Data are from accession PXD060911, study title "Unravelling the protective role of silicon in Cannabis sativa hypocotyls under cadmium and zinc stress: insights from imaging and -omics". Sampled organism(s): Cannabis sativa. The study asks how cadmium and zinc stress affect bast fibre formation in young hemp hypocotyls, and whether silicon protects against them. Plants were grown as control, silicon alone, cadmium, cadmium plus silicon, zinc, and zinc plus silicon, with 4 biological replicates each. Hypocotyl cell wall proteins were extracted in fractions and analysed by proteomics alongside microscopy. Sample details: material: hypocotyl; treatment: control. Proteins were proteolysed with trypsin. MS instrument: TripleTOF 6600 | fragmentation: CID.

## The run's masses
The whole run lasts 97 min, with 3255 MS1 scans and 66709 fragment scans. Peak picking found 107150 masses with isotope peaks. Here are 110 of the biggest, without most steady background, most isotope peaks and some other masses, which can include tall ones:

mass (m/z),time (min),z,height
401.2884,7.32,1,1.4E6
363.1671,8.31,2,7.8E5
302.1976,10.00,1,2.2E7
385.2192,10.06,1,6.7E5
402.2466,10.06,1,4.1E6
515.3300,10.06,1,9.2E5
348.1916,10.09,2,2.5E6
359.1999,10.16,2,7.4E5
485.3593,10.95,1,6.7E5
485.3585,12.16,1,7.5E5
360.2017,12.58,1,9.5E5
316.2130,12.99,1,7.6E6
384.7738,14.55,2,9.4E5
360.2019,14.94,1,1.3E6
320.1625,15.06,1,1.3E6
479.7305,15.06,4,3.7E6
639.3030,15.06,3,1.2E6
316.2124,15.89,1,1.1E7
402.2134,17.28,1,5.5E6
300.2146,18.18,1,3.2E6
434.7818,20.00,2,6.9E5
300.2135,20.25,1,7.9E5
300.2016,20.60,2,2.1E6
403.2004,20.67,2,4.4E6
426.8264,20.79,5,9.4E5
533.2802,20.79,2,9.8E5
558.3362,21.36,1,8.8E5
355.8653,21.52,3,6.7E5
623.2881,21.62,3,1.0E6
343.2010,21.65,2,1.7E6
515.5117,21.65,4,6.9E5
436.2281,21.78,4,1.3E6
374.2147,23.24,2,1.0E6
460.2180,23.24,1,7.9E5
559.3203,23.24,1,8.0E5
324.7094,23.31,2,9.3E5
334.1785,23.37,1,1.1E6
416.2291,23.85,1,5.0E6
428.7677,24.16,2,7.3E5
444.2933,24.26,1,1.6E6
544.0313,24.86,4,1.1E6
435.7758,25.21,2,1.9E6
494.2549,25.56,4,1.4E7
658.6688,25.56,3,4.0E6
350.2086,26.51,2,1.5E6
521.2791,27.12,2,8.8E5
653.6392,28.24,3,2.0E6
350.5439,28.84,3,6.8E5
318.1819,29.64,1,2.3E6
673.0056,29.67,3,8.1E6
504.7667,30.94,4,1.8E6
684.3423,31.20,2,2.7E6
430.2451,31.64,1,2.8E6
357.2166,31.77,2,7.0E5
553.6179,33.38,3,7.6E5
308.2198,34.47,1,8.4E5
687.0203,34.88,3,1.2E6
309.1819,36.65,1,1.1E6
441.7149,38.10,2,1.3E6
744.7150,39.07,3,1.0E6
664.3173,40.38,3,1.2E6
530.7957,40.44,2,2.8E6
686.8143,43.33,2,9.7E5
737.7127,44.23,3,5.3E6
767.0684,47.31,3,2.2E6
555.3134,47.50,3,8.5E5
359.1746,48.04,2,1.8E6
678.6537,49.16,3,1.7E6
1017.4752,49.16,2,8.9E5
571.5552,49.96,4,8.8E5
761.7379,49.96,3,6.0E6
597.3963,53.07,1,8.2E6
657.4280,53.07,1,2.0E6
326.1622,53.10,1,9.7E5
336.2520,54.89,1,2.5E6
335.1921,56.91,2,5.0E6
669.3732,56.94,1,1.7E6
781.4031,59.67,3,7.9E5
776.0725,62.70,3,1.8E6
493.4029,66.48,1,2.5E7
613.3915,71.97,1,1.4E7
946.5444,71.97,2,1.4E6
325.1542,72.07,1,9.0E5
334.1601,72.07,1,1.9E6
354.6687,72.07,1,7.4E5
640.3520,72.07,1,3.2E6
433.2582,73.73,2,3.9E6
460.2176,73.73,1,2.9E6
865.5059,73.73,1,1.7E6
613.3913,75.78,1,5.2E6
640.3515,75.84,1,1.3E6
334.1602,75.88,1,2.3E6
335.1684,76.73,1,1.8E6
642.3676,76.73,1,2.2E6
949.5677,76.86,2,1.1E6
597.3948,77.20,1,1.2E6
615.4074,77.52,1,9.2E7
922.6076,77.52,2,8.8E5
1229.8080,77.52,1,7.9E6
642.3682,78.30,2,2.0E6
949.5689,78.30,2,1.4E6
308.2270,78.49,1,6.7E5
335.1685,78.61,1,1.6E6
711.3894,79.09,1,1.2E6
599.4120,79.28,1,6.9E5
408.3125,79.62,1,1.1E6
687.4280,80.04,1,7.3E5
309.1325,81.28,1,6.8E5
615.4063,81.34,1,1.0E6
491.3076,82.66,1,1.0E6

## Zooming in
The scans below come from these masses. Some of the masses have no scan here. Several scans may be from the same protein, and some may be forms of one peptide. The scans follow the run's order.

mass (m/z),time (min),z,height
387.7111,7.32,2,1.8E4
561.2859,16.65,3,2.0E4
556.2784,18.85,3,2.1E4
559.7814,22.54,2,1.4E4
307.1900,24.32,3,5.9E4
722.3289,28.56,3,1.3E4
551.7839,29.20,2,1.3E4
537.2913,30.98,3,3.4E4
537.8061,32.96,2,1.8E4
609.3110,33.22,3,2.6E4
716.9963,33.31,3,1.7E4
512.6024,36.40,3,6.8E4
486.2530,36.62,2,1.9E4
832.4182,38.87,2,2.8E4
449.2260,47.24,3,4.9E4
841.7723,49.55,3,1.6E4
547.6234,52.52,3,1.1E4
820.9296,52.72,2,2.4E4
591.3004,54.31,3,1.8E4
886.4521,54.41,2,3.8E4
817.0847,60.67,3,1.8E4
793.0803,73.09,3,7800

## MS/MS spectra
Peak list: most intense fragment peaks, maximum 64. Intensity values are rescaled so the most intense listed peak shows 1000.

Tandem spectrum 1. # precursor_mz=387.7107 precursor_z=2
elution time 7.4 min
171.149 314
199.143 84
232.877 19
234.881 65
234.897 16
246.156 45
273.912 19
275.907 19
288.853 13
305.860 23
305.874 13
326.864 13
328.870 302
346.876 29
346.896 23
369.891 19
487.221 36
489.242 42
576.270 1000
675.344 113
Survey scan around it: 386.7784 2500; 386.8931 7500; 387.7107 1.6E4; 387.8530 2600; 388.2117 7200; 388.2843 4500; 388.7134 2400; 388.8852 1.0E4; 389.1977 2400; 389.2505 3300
Assignment: VVSNEAR
Estimated probability: 75%
Source protein: Fibronectin type III-like domain-containing protein (A0A803Q8X3), if the peptide is right
Identified fragments: {"y5": 576.270, "a2": 171.149, "y6": 675.344, "b2": 199.143, "y2": 246.156, "y4": 489.242}

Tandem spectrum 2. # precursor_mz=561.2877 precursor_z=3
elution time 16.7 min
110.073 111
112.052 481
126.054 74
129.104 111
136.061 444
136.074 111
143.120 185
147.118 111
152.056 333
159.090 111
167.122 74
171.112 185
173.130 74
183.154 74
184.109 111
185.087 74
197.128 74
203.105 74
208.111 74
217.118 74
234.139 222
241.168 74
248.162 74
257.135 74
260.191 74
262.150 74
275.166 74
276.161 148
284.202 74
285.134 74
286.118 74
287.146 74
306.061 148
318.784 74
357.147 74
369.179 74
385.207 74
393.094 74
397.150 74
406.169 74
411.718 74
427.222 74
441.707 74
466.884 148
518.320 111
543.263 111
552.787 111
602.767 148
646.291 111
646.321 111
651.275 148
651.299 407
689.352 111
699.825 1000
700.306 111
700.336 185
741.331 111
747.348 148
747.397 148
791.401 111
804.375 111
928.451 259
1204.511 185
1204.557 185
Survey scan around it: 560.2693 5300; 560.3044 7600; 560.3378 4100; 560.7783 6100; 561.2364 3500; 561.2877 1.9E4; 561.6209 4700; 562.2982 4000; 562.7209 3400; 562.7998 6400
Assignment: AVIPPPSSEDKPDDSK
Estimated probability: 90%
Source protein: Remorin (LOC115717069, A0A803R2P2)
Identified fragments: {"y13^2+": 699.825, "y12^2+": 651.299, "a2": 143.120, "b2": 171.112, "y11": 1204.511, "y13^3+": 466.884, "y11^2+": 602.767, "y14-H2O^2+": 747.348, "y1-H2O": 129.104, "b11-NH3^2+": 552.787, "y6": 689.352, "y7": 804.375, "y2-NH3": 217.118, "b3": 284.202, "int PPSS": 369.179}

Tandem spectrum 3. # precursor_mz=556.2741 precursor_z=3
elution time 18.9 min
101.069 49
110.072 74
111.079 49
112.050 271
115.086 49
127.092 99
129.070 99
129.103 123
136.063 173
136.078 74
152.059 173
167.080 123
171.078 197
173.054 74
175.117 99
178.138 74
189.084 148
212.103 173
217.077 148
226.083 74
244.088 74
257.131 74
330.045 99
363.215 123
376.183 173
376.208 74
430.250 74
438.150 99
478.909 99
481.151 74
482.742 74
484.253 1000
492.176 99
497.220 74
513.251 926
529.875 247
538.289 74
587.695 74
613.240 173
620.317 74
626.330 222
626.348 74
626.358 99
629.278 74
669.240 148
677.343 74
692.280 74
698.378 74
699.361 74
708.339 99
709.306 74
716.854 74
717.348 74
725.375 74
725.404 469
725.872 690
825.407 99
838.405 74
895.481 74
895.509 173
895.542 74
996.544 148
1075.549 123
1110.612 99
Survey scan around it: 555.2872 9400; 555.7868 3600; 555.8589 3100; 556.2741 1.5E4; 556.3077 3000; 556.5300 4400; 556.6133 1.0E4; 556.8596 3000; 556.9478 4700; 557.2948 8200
Assignment: TDPNENTGIVIHNSR
Estimated probability: 99%
Source protein: Pectinesterase (F8388_015162, A0A7J6ET33)
Identified fragments: {"y13^3+": 484.253, "y4": 513.251, "y13^2+": 725.872, "y6": 725.404, "y5": 626.330, "y8": 895.509, "a2": 189.084, "y9": 996.544, "y1": 175.117, "y10": 1110.612, "Imm-H": 110.072, "y4^2+": 257.131, "y11^2+": 620.317, "y12^2+": 677.343, "y13-H2O^2+": 716.854, "y13-NH3^2+": 717.348}

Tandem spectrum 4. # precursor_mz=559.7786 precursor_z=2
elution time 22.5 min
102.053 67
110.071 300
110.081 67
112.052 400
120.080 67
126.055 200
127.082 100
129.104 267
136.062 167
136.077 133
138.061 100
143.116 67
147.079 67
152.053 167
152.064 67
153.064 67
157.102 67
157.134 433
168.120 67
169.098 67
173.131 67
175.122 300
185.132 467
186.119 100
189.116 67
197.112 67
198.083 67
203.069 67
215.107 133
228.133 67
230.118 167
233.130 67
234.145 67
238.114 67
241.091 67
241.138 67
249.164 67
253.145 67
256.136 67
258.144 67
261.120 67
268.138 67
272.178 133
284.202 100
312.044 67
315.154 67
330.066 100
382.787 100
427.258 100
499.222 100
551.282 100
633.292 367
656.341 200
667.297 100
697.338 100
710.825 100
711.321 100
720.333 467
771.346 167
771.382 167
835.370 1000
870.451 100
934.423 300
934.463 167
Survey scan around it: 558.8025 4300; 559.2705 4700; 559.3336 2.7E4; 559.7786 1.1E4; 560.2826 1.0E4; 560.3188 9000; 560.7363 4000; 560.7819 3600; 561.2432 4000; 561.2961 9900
Assignment: ALVDSPDM[Oxidation]VR
Estimated probability: 95%
Source protein: Large ribosomal subunit protein eL14 domain-containing protein (F8388_003714, A0A7J6F744)
Identified fragments: {"y7": 835.370, "b2": 185.132, "y6": 720.333, "a2": 157.134, "y5": 633.292, "y1": 175.122, "y8": 934.423, "y6-CH4SO": 656.341, "b3": 284.202, "precursor-NH3^2+": 551.282}

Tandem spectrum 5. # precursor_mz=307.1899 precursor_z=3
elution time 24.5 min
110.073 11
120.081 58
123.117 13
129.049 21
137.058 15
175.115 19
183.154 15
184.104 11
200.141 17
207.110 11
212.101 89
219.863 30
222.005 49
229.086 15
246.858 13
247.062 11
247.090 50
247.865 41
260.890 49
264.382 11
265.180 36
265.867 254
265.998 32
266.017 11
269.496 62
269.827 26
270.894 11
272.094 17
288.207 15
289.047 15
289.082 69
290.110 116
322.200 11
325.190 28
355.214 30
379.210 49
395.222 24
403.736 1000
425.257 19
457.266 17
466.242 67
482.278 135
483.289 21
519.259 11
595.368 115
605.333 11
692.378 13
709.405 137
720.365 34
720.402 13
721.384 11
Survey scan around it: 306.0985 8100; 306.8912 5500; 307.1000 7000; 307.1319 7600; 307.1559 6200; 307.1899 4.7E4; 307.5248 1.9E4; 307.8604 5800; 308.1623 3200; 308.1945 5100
Assignment: LPNLGHLR
Estimated probability: 95%
Source protein: Leucine-rich repeat-containing N-terminal plant-type domain-containing protein (G4B88_012291, A0A7J6I592)
Identified fragments: {"y7^2+": 403.736, "y6": 709.405, "y4": 482.278, "y5": 595.368, "y6^2+": 355.214, "b3": 325.190, "y7-NH3^2+": 395.222, "y3": 425.257, "y2": 288.207, "y6-NH3": 692.378, "Imm-H": 110.073}

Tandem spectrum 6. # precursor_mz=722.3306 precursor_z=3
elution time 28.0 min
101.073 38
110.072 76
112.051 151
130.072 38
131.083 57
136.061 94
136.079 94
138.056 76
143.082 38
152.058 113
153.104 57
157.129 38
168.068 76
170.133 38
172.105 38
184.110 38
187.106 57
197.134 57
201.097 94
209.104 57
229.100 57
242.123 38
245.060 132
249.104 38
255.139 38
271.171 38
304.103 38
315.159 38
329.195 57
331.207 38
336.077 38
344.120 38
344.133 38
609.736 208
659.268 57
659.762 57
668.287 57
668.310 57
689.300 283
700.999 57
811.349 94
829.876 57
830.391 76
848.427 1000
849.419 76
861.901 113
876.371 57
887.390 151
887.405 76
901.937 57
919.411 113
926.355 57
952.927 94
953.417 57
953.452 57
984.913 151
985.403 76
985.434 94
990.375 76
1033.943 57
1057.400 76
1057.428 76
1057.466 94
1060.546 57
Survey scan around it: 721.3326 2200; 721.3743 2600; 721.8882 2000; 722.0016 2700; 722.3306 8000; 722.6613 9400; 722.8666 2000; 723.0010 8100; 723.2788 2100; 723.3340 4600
Assignment: VPMDNMNM[Oxidation]RPDPTTGYPGR
Estimated probability: 45%
Runners-up: VPMDNM[Oxidation]NMRPDPTTGYPGR (prob. 40%)
Source protein: Fibronectin type III-like domain-containing protein (A0A803Q8X3)
Identified fragments (best match): {"y8": 848.427, "y18^3+": 689.300, "y17^2+": 984.913, "y15^2+": 861.901, "y16^2+": 919.411, "y17-CH4SO^2+": 952.927, "y16-CH4SO^2+": 887.405, "y3": 329.195, "b11^2+": 659.268}

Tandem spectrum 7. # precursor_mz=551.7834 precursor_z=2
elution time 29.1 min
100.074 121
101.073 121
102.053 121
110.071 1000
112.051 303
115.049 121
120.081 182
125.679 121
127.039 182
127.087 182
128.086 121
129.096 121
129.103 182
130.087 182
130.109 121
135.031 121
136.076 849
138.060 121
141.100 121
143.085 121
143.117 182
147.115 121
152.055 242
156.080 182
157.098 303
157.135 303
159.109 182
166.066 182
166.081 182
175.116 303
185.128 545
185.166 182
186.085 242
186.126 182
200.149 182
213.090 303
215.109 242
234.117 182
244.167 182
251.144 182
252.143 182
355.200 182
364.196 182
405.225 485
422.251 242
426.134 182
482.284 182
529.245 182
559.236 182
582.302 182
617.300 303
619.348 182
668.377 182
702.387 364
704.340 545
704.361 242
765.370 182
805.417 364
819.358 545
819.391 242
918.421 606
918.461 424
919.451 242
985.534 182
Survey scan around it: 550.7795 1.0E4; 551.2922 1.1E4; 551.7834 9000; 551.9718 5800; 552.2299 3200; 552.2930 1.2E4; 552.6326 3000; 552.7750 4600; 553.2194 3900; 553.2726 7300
Relative to scan 4, the neutral mass is about 15.99 Da lighter. Recurring here: that scan's b2 and y1. Moved by the same mass: scan 4's y5 to 617.300, y6 to 704.340, y8 to 918.421.
Assignment: ALVDSPDMVR
Estimated probability: 99%
Source protein: Large ribosomal subunit protein eL14 domain-containing protein (F8388_003714, A0A7J6F744)
Identified fragments: {"y8": 918.421, "b2": 185.128, "y6": 704.340, "y7": 819.358, "y3": 405.225, "a2": 157.135, "y1": 175.116, "y5": 617.300}

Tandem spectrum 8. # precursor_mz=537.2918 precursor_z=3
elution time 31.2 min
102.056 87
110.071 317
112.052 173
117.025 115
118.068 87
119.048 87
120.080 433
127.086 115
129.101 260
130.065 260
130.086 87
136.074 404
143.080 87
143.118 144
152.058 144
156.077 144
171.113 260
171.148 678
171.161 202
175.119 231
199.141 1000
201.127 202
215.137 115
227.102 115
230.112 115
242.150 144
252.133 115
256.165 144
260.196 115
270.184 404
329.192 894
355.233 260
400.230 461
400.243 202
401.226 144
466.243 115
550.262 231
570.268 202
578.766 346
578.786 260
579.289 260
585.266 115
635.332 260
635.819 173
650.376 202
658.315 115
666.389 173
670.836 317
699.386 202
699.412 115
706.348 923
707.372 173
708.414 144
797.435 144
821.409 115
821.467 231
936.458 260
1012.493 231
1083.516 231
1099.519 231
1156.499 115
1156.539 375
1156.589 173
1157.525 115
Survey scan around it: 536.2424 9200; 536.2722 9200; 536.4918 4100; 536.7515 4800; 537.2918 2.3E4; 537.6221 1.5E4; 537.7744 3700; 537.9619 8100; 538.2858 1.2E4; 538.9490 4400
Assignment: VVAALGYDNGLHAPGR
Estimated probability: 99%
Source protein: Beta-glucosidase (G4B88_026529, A0A7J6GQM0)
Identified fragments: {"b2": 199.141, "y14^2+": 706.348, "y3": 329.192, "a2": 171.148, "y4": 400.230, "Imm-Y": 136.074, "b3": 270.184, "y11": 1156.539, "Imm-H": 110.071, "y13^2+": 670.836, "int VA": 171.113, "int VAAL": 355.233, "y11^2+": 578.786, "y11^2+ isotope": 579.289, "y12^2+": 635.332, "y9": 936.458, "y1": 175.119, "y10^2+": 550.262, "y10": 1099.519, "y11-NH3^2+": 570.268, "y6": 650.376, "int VA-CO": 143.118, "int VAA": 242.150, "int AAL": 256.165, "int AA": 143.080}

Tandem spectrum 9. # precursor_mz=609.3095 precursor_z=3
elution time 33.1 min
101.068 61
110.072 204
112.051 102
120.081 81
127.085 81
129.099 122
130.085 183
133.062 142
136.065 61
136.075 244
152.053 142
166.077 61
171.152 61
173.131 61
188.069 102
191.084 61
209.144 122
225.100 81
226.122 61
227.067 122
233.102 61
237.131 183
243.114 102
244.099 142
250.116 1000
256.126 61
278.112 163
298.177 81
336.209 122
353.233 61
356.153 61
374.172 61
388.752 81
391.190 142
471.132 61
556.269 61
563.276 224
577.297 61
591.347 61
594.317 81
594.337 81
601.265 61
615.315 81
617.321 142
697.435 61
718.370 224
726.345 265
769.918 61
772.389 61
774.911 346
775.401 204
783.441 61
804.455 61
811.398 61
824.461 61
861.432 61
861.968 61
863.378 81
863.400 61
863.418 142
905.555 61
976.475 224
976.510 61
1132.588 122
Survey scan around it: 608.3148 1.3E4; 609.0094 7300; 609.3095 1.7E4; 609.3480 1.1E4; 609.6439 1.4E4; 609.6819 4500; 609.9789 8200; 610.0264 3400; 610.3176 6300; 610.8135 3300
Assignment: NYLTTTGVLHYSNSAGK
Estimated probability: 99%
Source protein: L-ascorbate oxidase homolog (LOC115698911, A0AB40EA70)
Identified fragments: {"a2": 250.116, "y15^2+": 774.911, "y7": 726.345, "Imm-Y": 136.075, "y6": 563.276, "y14^2+": 718.370, "y9": 976.475, "Imm-H": 110.072, "y1-NH3": 130.085, "b2": 278.112, "b3": 391.190, "y12^2+": 617.321, "y11": 1132.588, "b3-NH3": 374.172, "y8": 863.400}

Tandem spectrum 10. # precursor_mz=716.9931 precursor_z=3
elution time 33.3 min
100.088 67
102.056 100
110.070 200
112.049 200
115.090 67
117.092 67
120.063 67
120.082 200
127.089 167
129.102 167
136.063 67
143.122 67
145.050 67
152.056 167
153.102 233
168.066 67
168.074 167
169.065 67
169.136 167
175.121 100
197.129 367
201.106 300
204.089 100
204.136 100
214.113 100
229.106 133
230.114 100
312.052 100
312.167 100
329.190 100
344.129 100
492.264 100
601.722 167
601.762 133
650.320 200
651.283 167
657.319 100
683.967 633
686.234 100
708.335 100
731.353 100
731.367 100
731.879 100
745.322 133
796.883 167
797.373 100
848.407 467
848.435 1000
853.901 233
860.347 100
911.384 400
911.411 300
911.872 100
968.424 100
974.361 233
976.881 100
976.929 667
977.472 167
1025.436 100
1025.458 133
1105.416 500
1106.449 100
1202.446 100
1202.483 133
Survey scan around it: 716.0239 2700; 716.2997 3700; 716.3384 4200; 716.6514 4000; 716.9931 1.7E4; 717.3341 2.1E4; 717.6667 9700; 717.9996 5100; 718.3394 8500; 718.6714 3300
Assignment: VPMDNMNMRPDPTTGYPGR
Estimated probability: 99%
Source protein: Fibronectin type III-like domain-containing protein (A0A803Q8X3)
Identified fragments: {"y8": 848.435, "y17^2+": 976.929, "b2": 197.129, "y16^2+": 911.411, "y15^2+": 853.901, "y6": 650.320, "a2": 169.136, "b11^2+": 651.283, "y14^2+": 796.883, "y18^2+": 1025.458, "y1": 175.121, "y3-NH3": 312.167, "y3": 329.190, "int PMD": 344.129, "y4": 492.264, "y13^2+": 731.353, "y17-NH3^2+": 968.424}

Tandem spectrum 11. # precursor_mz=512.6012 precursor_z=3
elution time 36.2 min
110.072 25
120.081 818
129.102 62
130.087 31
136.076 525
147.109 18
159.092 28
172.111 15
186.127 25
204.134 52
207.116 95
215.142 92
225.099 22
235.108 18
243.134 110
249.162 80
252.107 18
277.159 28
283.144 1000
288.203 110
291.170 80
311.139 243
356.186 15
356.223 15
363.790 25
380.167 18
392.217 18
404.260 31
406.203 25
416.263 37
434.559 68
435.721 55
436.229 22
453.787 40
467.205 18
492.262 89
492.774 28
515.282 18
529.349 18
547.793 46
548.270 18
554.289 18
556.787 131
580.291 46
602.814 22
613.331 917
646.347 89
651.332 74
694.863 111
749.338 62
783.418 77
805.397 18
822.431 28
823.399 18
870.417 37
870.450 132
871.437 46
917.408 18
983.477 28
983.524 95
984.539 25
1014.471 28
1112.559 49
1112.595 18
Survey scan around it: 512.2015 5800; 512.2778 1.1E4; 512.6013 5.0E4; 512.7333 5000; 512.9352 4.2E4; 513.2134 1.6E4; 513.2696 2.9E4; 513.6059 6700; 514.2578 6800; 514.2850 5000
Assignment: FYLELSHNQLSGK
Estimated probability: 99%
Source protein: Leucine-rich repeat-containing N-terminal plant-type domain-containing protein (G4B88_012291, A0A7J6I592)
Identified fragments: {"a2": 283.144, "y11^2+": 613.331, "Imm-F": 120.081, "Imm-Y": 136.076, "b2": 311.139, "y8": 870.450, "y10^2+": 556.787, "y12^2+": 694.863, "int LE": 243.134, "y9": 983.524, "y6": 646.347, "y9^2+": 492.262, "y3": 291.170, "y7": 783.418, "y1-H2O": 129.102, "y8^2+": 435.721, "y2": 204.134, "y10": 1112.559, "y10-H2O^2+": 547.793, "y1-NH3": 130.087, "Imm-H": 110.072, "int SH": 225.099, "int HN": 252.107, "int HNQ": 380.167, "y7^2+": 392.217, "y5-NH3": 515.282, "y10-NH3^2+": 548.270}

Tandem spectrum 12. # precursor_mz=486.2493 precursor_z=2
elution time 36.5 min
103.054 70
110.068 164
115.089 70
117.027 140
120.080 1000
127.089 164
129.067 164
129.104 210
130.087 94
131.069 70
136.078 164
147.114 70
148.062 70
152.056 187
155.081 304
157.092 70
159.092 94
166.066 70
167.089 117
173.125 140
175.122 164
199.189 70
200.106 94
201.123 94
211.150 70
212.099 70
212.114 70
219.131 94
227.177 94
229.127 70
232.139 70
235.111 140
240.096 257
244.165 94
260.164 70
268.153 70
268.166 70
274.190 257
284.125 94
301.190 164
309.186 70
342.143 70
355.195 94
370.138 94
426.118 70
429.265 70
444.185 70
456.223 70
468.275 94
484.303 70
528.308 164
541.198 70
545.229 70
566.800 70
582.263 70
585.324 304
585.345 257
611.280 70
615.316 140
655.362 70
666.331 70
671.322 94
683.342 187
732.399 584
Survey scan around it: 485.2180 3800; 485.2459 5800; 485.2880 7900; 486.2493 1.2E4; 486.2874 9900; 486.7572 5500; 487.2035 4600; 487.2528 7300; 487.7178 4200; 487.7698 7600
Assignment: [Gln->pyro-Glu]-QQFGNLGPK
Estimated probability: 95%
Source protein: Fibronectin type III-like domain-containing protein (A0A803Q8X3)
Identified fragments: {"Imm-F": 120.080, "y7": 732.399, "b2": 240.096, "y6": 585.345, "y3": 301.190, "y5": 528.308, "y1-NH3": 130.087, "y2": 244.165, "b3-NH3": 370.138, "b6": 671.322, "y1": 147.114, "a2": 212.099, "int LGP": 268.166, "b4": 444.185, "b5-NH3": 541.198}

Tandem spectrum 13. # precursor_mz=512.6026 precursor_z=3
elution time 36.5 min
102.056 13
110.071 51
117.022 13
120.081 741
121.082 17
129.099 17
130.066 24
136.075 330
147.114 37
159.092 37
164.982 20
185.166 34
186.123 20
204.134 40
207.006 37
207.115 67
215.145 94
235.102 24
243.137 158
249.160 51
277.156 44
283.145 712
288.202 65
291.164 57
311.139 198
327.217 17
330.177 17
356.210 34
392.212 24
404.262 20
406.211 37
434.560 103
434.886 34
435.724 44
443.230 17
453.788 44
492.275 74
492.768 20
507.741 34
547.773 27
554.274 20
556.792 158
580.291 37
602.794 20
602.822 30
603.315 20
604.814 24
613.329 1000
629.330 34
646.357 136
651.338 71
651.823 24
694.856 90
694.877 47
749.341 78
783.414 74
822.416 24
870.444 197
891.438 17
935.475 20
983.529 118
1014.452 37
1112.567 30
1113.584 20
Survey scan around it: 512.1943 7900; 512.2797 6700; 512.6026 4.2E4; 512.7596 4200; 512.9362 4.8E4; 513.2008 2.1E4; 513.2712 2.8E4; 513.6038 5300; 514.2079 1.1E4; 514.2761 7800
The same precursor as scan 11 and at about the same time. The peaks in common include scan 11's y8, y8^2+, y9, y9^2+, y10, y10^2+, y11^2+ and y12^2+.
Assignment: FYLELSHNQLSGK
Estimated probability: 99%
Source protein: Leucine-rich repeat-containing N-terminal plant-type domain-containing protein (G4B88_012291, A0A7J6I592)
Identified fragments: {"y11^2+": 613.329, "Imm-F": 120.081, "a2": 283.145, "Imm-Y": 136.075, "b2": 311.139, "y8": 870.444, "int LE": 243.137, "y10^2+": 556.792, "y6": 646.357, "y9": 983.529, "y12^2+": 694.856, "y9^2+": 492.275, "y7": 783.414, "y3": 291.164, "Imm-H": 110.071, "int YL-CO": 249.160, "int YL": 277.156, "y8^2+": 435.724, "y2": 204.134, "y1": 147.114, "b3-H2O": 406.211, "y6-NH3": 629.330, "y10": 1112.567, "y10-H2O^2+": 547.773, "y7^2+": 392.212, "y11-NH3^2+": 604.814, "y2-H2O": 186.123, "Imm-E": 102.056}

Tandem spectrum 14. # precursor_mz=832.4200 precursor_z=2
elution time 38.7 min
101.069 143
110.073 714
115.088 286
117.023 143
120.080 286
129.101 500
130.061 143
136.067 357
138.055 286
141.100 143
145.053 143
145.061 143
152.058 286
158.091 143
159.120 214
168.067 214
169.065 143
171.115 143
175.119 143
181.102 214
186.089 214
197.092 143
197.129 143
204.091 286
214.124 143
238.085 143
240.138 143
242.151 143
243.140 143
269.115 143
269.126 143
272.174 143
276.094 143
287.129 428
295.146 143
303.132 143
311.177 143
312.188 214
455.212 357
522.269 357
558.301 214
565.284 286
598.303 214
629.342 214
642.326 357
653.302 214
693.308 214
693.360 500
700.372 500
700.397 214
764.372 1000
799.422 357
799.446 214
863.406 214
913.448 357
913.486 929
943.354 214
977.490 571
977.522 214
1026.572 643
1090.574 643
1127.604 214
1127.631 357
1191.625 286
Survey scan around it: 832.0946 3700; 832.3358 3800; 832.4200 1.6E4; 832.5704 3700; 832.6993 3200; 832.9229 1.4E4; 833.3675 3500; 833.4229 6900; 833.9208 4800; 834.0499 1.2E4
Assignment: GQTWTLNVAAGTAM[Oxidation]AR
Estimated probability: 90%
Source protein: Thaumatin-like protein (A0A803PKZ5)
Identified fragments: {"y8": 764.372, "y10-CH4SO": 913.486, "y11-CH4SO": 1026.572, "y11": 1090.574, "y10": 977.490, "y12-CH4SO": 1127.631, "y5": 565.284, "y12": 1191.625, "b2": 186.089, "y6-CH4SO": 558.301, "y7-CH4SO": 629.342, "y9-CH4SO": 799.446, "a2": 158.091, "b2-NH3": 169.065, "y1": 175.119, "int VAA": 242.151, "b3-H2O": 269.126}

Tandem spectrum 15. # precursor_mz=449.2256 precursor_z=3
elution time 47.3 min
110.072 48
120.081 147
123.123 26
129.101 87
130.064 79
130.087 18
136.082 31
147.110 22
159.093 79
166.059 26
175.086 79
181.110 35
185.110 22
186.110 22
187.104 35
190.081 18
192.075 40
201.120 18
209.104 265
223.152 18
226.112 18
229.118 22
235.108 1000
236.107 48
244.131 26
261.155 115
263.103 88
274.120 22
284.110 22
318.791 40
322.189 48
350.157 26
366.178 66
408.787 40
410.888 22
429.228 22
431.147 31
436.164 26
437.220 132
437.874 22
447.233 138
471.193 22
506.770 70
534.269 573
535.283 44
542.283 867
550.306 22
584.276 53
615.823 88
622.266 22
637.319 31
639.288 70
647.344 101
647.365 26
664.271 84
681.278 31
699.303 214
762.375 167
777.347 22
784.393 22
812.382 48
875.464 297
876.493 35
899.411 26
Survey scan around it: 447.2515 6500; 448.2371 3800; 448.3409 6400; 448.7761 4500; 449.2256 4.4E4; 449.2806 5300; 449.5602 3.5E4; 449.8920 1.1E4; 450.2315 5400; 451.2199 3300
Assignment: DFAHIDLSWNK
Estimated probability: 99%
Source protein: Leucine-rich repeat-containing N-terminal plant-type domain-containing protein (G4B88_012291, A0A7J6I592)
Identified fragments: {"a2": 235.108, "y9^2+": 542.283, "y4": 534.269, "y7": 875.464, "int AH": 209.104, "b6": 699.303, "y6": 762.375, "Imm-F": 120.081, "y3": 447.233, "y2": 261.155, "y5": 647.344, "b2": 263.103, "y10^2+": 615.823, "y1-H2O": 129.101, "Imm-W": 159.093, "y8^2+": 506.770, "int HID": 366.178, "b5": 584.276, "Imm-H": 110.072, "b4^2+": 236.107, "b7": 812.382, "y2-NH3": 244.131, "b6^2+": 350.157, "b8": 899.411, "y1": 147.110, "int ID": 229.118, "int SW": 274.120, "y7-H2O^2+": 429.228, "b4": 471.193, "a7": 784.393, "y1-NH3": 130.087, "int LS": 201.120}

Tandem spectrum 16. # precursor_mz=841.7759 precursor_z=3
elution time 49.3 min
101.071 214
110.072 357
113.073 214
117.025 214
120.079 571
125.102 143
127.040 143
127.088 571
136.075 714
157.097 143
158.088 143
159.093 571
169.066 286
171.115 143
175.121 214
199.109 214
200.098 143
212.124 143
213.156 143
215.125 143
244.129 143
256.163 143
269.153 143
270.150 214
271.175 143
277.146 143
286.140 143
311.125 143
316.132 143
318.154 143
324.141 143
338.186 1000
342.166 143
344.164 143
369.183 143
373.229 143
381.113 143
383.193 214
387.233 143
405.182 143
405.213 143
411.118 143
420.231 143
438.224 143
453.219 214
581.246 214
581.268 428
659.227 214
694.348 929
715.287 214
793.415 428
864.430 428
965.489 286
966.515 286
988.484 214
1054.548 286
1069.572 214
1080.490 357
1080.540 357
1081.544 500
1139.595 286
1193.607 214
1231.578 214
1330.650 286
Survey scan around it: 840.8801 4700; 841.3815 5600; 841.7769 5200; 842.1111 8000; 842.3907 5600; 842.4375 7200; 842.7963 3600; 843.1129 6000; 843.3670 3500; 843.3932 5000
Assignment: VGSIADRPSGGGLYLDTAVLGADYR
Estimated probability: 99%
Source protein: L-ascorbate oxidase homolog (LOC115698911, A0AB40EA70)
Identified fragments: {"y2": 338.186, "y6": 694.348, "Imm-Y": 136.075, "y5": 581.268, "y7": 793.415, "y17^2+": 864.430, "y10": 1080.540, "y9": 965.489, "b12": 1054.548, "b14": 1330.650, "y1": 175.121, "y11": 1193.607, "b2": 157.097, "b3": 244.129}

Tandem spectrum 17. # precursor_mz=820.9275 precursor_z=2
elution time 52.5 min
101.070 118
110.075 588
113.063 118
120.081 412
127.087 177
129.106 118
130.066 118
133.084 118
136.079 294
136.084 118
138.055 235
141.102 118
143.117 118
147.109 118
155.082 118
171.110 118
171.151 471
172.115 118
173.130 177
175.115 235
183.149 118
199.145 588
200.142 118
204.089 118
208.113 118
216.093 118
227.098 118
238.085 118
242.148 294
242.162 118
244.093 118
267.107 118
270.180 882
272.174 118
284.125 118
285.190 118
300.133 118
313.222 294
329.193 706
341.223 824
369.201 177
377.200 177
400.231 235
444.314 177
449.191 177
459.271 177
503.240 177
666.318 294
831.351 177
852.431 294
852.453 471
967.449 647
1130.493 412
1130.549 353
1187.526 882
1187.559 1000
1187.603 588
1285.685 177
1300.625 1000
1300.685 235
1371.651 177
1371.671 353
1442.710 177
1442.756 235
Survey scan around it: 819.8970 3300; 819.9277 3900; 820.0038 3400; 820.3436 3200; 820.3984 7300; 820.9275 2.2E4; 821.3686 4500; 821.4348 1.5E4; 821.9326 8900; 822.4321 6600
Assignment: VVAALGYDTGFFAPGR
Estimated probability: 99%
Source protein: Beta-glucosidase (G4B88_026529, A0A7J6GQM0)
Identified fragments: {"y11": 1187.559, "y12": 1300.625, "b3": 270.180, "b4": 341.223, "y3": 329.193, "y9": 967.449, "b2": 199.145, "a2": 171.151, "Imm-F": 120.081, "y10": 1130.549, "y13": 1371.671, "a4": 313.222, "y8": 852.431, "y4": 400.231, "int PG-CO": 127.087, "y14": 1442.710, "int PG": 155.082}

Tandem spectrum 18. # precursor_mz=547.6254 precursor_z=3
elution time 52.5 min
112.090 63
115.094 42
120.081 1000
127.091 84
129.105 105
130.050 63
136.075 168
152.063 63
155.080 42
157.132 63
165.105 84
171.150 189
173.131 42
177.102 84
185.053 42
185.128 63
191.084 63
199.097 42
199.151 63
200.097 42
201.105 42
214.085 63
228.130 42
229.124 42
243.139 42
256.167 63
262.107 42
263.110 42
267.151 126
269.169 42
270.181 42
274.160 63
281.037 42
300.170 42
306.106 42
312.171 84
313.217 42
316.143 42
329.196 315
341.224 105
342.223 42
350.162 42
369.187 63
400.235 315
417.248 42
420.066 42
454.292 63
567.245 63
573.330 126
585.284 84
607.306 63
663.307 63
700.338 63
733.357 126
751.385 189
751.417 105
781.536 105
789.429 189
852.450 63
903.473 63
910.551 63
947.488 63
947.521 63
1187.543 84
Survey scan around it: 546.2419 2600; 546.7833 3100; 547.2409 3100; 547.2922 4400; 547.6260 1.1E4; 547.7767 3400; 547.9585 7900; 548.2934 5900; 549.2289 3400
Same neutral mass as scan 17, at another charge and at about the same time. The peaks in common include that scan's b3, b4, y3, y4, y8 and y11.
Assignment: VVAALGYDTGFFAPGR
Estimated probability: 99%
Source protein: Beta-glucosidase (G4B88_026529, A0A7J6GQM0)
Identified fragments: {"Imm-F": 120.081, "y3": 329.196, "y4": 400.235, "a2": 171.150, "y7": 751.385, "b8": 789.429, "Imm-Y": 136.075, "b4": 341.224, "y3-NH3": 312.171, "y11-H2O^2+": 585.284, "y11": 1187.543, "int AL": 185.128, "int AAL": 256.167, "y5^2+": 274.160, "y8": 852.450, "b10": 947.488, "b3": 270.181}

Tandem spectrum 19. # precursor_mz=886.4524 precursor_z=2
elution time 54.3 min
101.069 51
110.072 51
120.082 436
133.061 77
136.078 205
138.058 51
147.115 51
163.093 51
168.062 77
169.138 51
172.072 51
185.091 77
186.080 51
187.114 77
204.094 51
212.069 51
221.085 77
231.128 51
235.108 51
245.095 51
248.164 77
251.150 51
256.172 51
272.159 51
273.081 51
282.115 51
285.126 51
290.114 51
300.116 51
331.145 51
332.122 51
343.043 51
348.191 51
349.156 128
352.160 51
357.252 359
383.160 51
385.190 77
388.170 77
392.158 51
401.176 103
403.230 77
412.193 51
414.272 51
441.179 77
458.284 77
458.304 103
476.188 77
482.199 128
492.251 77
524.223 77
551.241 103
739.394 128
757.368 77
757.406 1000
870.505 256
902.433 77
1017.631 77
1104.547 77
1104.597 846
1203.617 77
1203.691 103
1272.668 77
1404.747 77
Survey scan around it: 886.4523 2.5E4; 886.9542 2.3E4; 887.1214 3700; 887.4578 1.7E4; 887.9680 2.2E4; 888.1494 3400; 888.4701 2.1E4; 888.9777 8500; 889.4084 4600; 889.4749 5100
Assignment: YGFNSVSFIPSDTPLK
Estimated probability: 99%
Source protein: L-ascorbate oxidase homolog (LOC115698911, A0AB40EA70)
Identified fragments: {"y7": 757.406, "y10": 1104.597, "Imm-F": 120.082, "y3": 357.252, "y8": 870.505, "Imm-Y": 136.078, "b4": 482.199, "y7-H2O": 739.394, "y4": 458.304, "y11": 1203.691, "int PS": 185.091, "y12-H2O": 1272.668, "y13": 1404.747, "y1": 147.115, "int SF": 235.108, "int SFI": 348.191}

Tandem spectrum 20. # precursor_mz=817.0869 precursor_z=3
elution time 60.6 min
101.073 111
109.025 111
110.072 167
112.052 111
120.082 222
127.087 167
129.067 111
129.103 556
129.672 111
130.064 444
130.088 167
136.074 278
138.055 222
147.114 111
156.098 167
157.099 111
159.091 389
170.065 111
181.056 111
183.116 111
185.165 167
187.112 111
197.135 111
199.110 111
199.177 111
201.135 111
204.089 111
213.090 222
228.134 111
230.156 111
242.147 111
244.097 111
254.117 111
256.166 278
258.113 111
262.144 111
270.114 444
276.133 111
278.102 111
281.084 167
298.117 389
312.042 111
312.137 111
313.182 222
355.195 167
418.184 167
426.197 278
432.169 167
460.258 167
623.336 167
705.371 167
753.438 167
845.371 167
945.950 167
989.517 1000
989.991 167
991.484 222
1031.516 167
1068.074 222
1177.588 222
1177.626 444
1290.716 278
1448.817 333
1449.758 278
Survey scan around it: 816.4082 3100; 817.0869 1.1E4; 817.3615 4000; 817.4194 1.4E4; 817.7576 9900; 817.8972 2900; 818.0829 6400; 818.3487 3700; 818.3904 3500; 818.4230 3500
Assignment: EWGVPGDLFGTLPGRETYVLDK
Estimated probability: 60%
Source protein: Peroxiredoxin Q, chloroplastic (F8388_002397, A0A7J6EIF3), if the peptide is right
Identified fragments: {"y18^2+": 989.517, "y1-H2O": 129.103, "y10": 1177.626, "Imm-W": 159.091, "b2-H2O": 298.117, "Imm-Y": 136.074, "y11": 1290.716, "Imm-F": 120.082, "y1-NH3": 130.088, "y1": 147.114, "y2": 262.144}

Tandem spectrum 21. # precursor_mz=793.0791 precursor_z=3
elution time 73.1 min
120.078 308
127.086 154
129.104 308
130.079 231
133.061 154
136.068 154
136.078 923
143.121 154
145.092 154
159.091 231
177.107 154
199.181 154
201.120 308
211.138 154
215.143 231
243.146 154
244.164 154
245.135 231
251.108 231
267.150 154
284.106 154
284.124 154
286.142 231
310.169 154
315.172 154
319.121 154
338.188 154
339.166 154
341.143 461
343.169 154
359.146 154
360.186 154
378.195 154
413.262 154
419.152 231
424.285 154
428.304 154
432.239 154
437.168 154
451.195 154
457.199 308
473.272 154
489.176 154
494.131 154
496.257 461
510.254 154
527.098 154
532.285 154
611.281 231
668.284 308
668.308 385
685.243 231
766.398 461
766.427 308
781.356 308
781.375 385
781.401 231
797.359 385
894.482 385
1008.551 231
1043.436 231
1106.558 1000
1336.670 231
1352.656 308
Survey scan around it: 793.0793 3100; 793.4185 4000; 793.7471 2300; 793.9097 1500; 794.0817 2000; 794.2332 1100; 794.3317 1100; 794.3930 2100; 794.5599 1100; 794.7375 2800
Assignment: IPVPFPDPAGDYTLLIGDWYK
Estimated probability: 90%
Source protein: a variant or close relative of L-ascorbate oxidase homolog (LOC115698911, A0AB40EA70)
Identified fragments: {"b11": 1106.558, "Imm-Y": 136.078, "y3": 496.257, "y5": 668.308, "y6": 781.375, "y7": 894.482, "Imm-F": 120.078, "y1-H2O": 129.104, "b7": 766.427, "b13-H2O": 1352.656, "Imm-W": 159.091, "int IGD": 286.142, "y4": 611.281, "int DPA": 284.124, "int GDYT": 437.168}

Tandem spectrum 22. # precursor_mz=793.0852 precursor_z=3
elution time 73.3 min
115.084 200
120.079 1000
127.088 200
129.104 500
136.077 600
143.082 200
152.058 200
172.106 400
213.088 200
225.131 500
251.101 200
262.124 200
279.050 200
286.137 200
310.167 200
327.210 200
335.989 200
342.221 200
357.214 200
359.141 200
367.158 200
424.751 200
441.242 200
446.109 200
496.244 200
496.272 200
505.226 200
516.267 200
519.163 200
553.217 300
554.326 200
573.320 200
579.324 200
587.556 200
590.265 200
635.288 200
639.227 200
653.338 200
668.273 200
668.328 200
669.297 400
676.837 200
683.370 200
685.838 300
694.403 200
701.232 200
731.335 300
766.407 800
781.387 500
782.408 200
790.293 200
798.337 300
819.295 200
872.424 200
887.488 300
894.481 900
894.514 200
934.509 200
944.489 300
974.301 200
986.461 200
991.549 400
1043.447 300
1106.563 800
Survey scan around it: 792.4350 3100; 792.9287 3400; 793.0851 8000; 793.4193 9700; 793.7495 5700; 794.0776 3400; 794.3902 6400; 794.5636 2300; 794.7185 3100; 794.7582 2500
Same precursor as scan 21 and at about the same time. The peaks in common include that scan's b11, y6 and y7.
Assignment: IPVPFPDPAGDYTLLIGDWYK
Estimated probability: 90%
Source protein: a variant or close relative of L-ascorbate oxidase homolog (LOC115698911, A0AB40EA70)
Identified fragments: {"Imm-F": 120.079, "y7": 894.481, "b7": 766.407, "b11": 1106.563, "Imm-Y": 136.077, "y1-H2O": 129.104, "y6": 781.387, "b5": 554.326, "b9": 934.509}

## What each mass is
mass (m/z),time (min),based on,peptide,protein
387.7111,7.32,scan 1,VVSNEAR (uncertain),"Fibronectin type III-like domain-containing protein (A0A803Q8X3), if the peptide is right"
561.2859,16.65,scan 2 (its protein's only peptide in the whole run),AVIPPPSSEDKPDDSK,Remorin (A0A803R2P2) (rests on one peptide)
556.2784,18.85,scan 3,TDPNENTGIVIHNSR,Pectinesterase (A0A7J6ET33)
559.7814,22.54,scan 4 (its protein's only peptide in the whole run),ALVDSPDM[Oxidation]VR,Large ribosomal subunit protein eL14 domain-containing protein (A0A7J6F744) (rests on one peptide)
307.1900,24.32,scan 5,LPNLGHLR,Leucine-rich repeat-containing N-terminal plant-type domain-containing protein (A0A7J6I592)
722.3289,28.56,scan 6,VPMDNMNM[Oxidation]RPDPTTGYPGR (site uncertain),Fibronectin type III-like domain-containing protein (A0A803Q8X3)
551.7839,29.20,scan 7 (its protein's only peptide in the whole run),ALVDSPDMVR,Large ribosomal subunit protein eL14 domain-containing protein (A0A7J6F744) (rests on one peptide)
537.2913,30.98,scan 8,VVAALGYDNGLHAPGR,Beta-glucosidase (A0A7J6GQM0)
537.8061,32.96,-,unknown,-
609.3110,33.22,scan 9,NYLTTTGVLHYSNSAGK,L-ascorbate oxidase homolog (A0AB40EA70)
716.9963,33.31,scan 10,VPMDNMNMRPDPTTGYPGR,Fibronectin type III-like domain-containing protein (A0A803Q8X3)
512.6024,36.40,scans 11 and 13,FYLELSHNQLSGK,Leucine-rich repeat-containing N-terminal plant-type domain-containing protein (A0A7J6I592)
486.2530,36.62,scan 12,[Gln->pyro-Glu]-QQFGNLGPK,Fibronectin type III-like domain-containing protein (A0A803Q8X3)
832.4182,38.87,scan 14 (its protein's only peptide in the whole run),GQTWTLNVAAGTAM[Oxidation]AR,Thaumatin-like protein (A0A803PKZ5) (rests on one peptide)
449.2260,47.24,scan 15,DFAHIDLSWNK,Leucine-rich repeat-containing N-terminal plant-type domain-containing protein (A0A7J6I592)
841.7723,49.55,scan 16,VGSIADRPSGGGLYLDTAVLGADYR,L-ascorbate oxidase homolog (A0AB40EA70)
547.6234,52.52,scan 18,VVAALGYDTGFFAPGR,Beta-glucosidase (A0A7J6GQM0)
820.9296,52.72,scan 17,VVAALGYDTGFFAPGR,Beta-glucosidase (A0A7J6GQM0)
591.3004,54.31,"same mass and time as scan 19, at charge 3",YGFNSVSFIPSDTPLK,L-ascorbate oxidase homolog (A0AB40EA70)
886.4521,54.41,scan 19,YGFNSVSFIPSDTPLK,L-ascorbate oxidase homolog (A0AB40EA70)
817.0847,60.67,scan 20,EWGVPGDLFGTLPGRETYVLDK (uncertain),"Peroxiredoxin Q, chloroplastic (A0A7J6EIF3), if the peptide is right"
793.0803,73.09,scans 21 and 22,IPVPFPDPAGDYTLLIGDWYK,a variant or close relative of L-ascorbate oxidase homolog (A0AB40EA70)

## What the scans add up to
- Scans 5, 11, 13 and 15: 3 peptides of Leucine-rich repeat-containing N-terminal plant-type domain-containing protein (G4B88_012291, A0A7J6I592). These scans cover residues 560-567, 589-601 and 611-621 of its 726 residues.
- Scans 6, 10 and 12: 2 peptides of Fibronectin type III-like domain-containing protein (A0A803Q8X3). These scans cover residues 372-380 and 591-609 of its 766 residues. Scan 1 may belong here too.
- Scans 8, 17 and 18: 2 peptides of Beta-glucosidase (G4B88_026529, A0A7J6GQM0). These scans cover residues 215-230 and 712-727 of its 1277 residues.
- Scans 9, 16, 19, 21 and 22: 4 peptides of L-ascorbate oxidase homolog (LOC115698911, A0AB40EA70) or of its close relatives.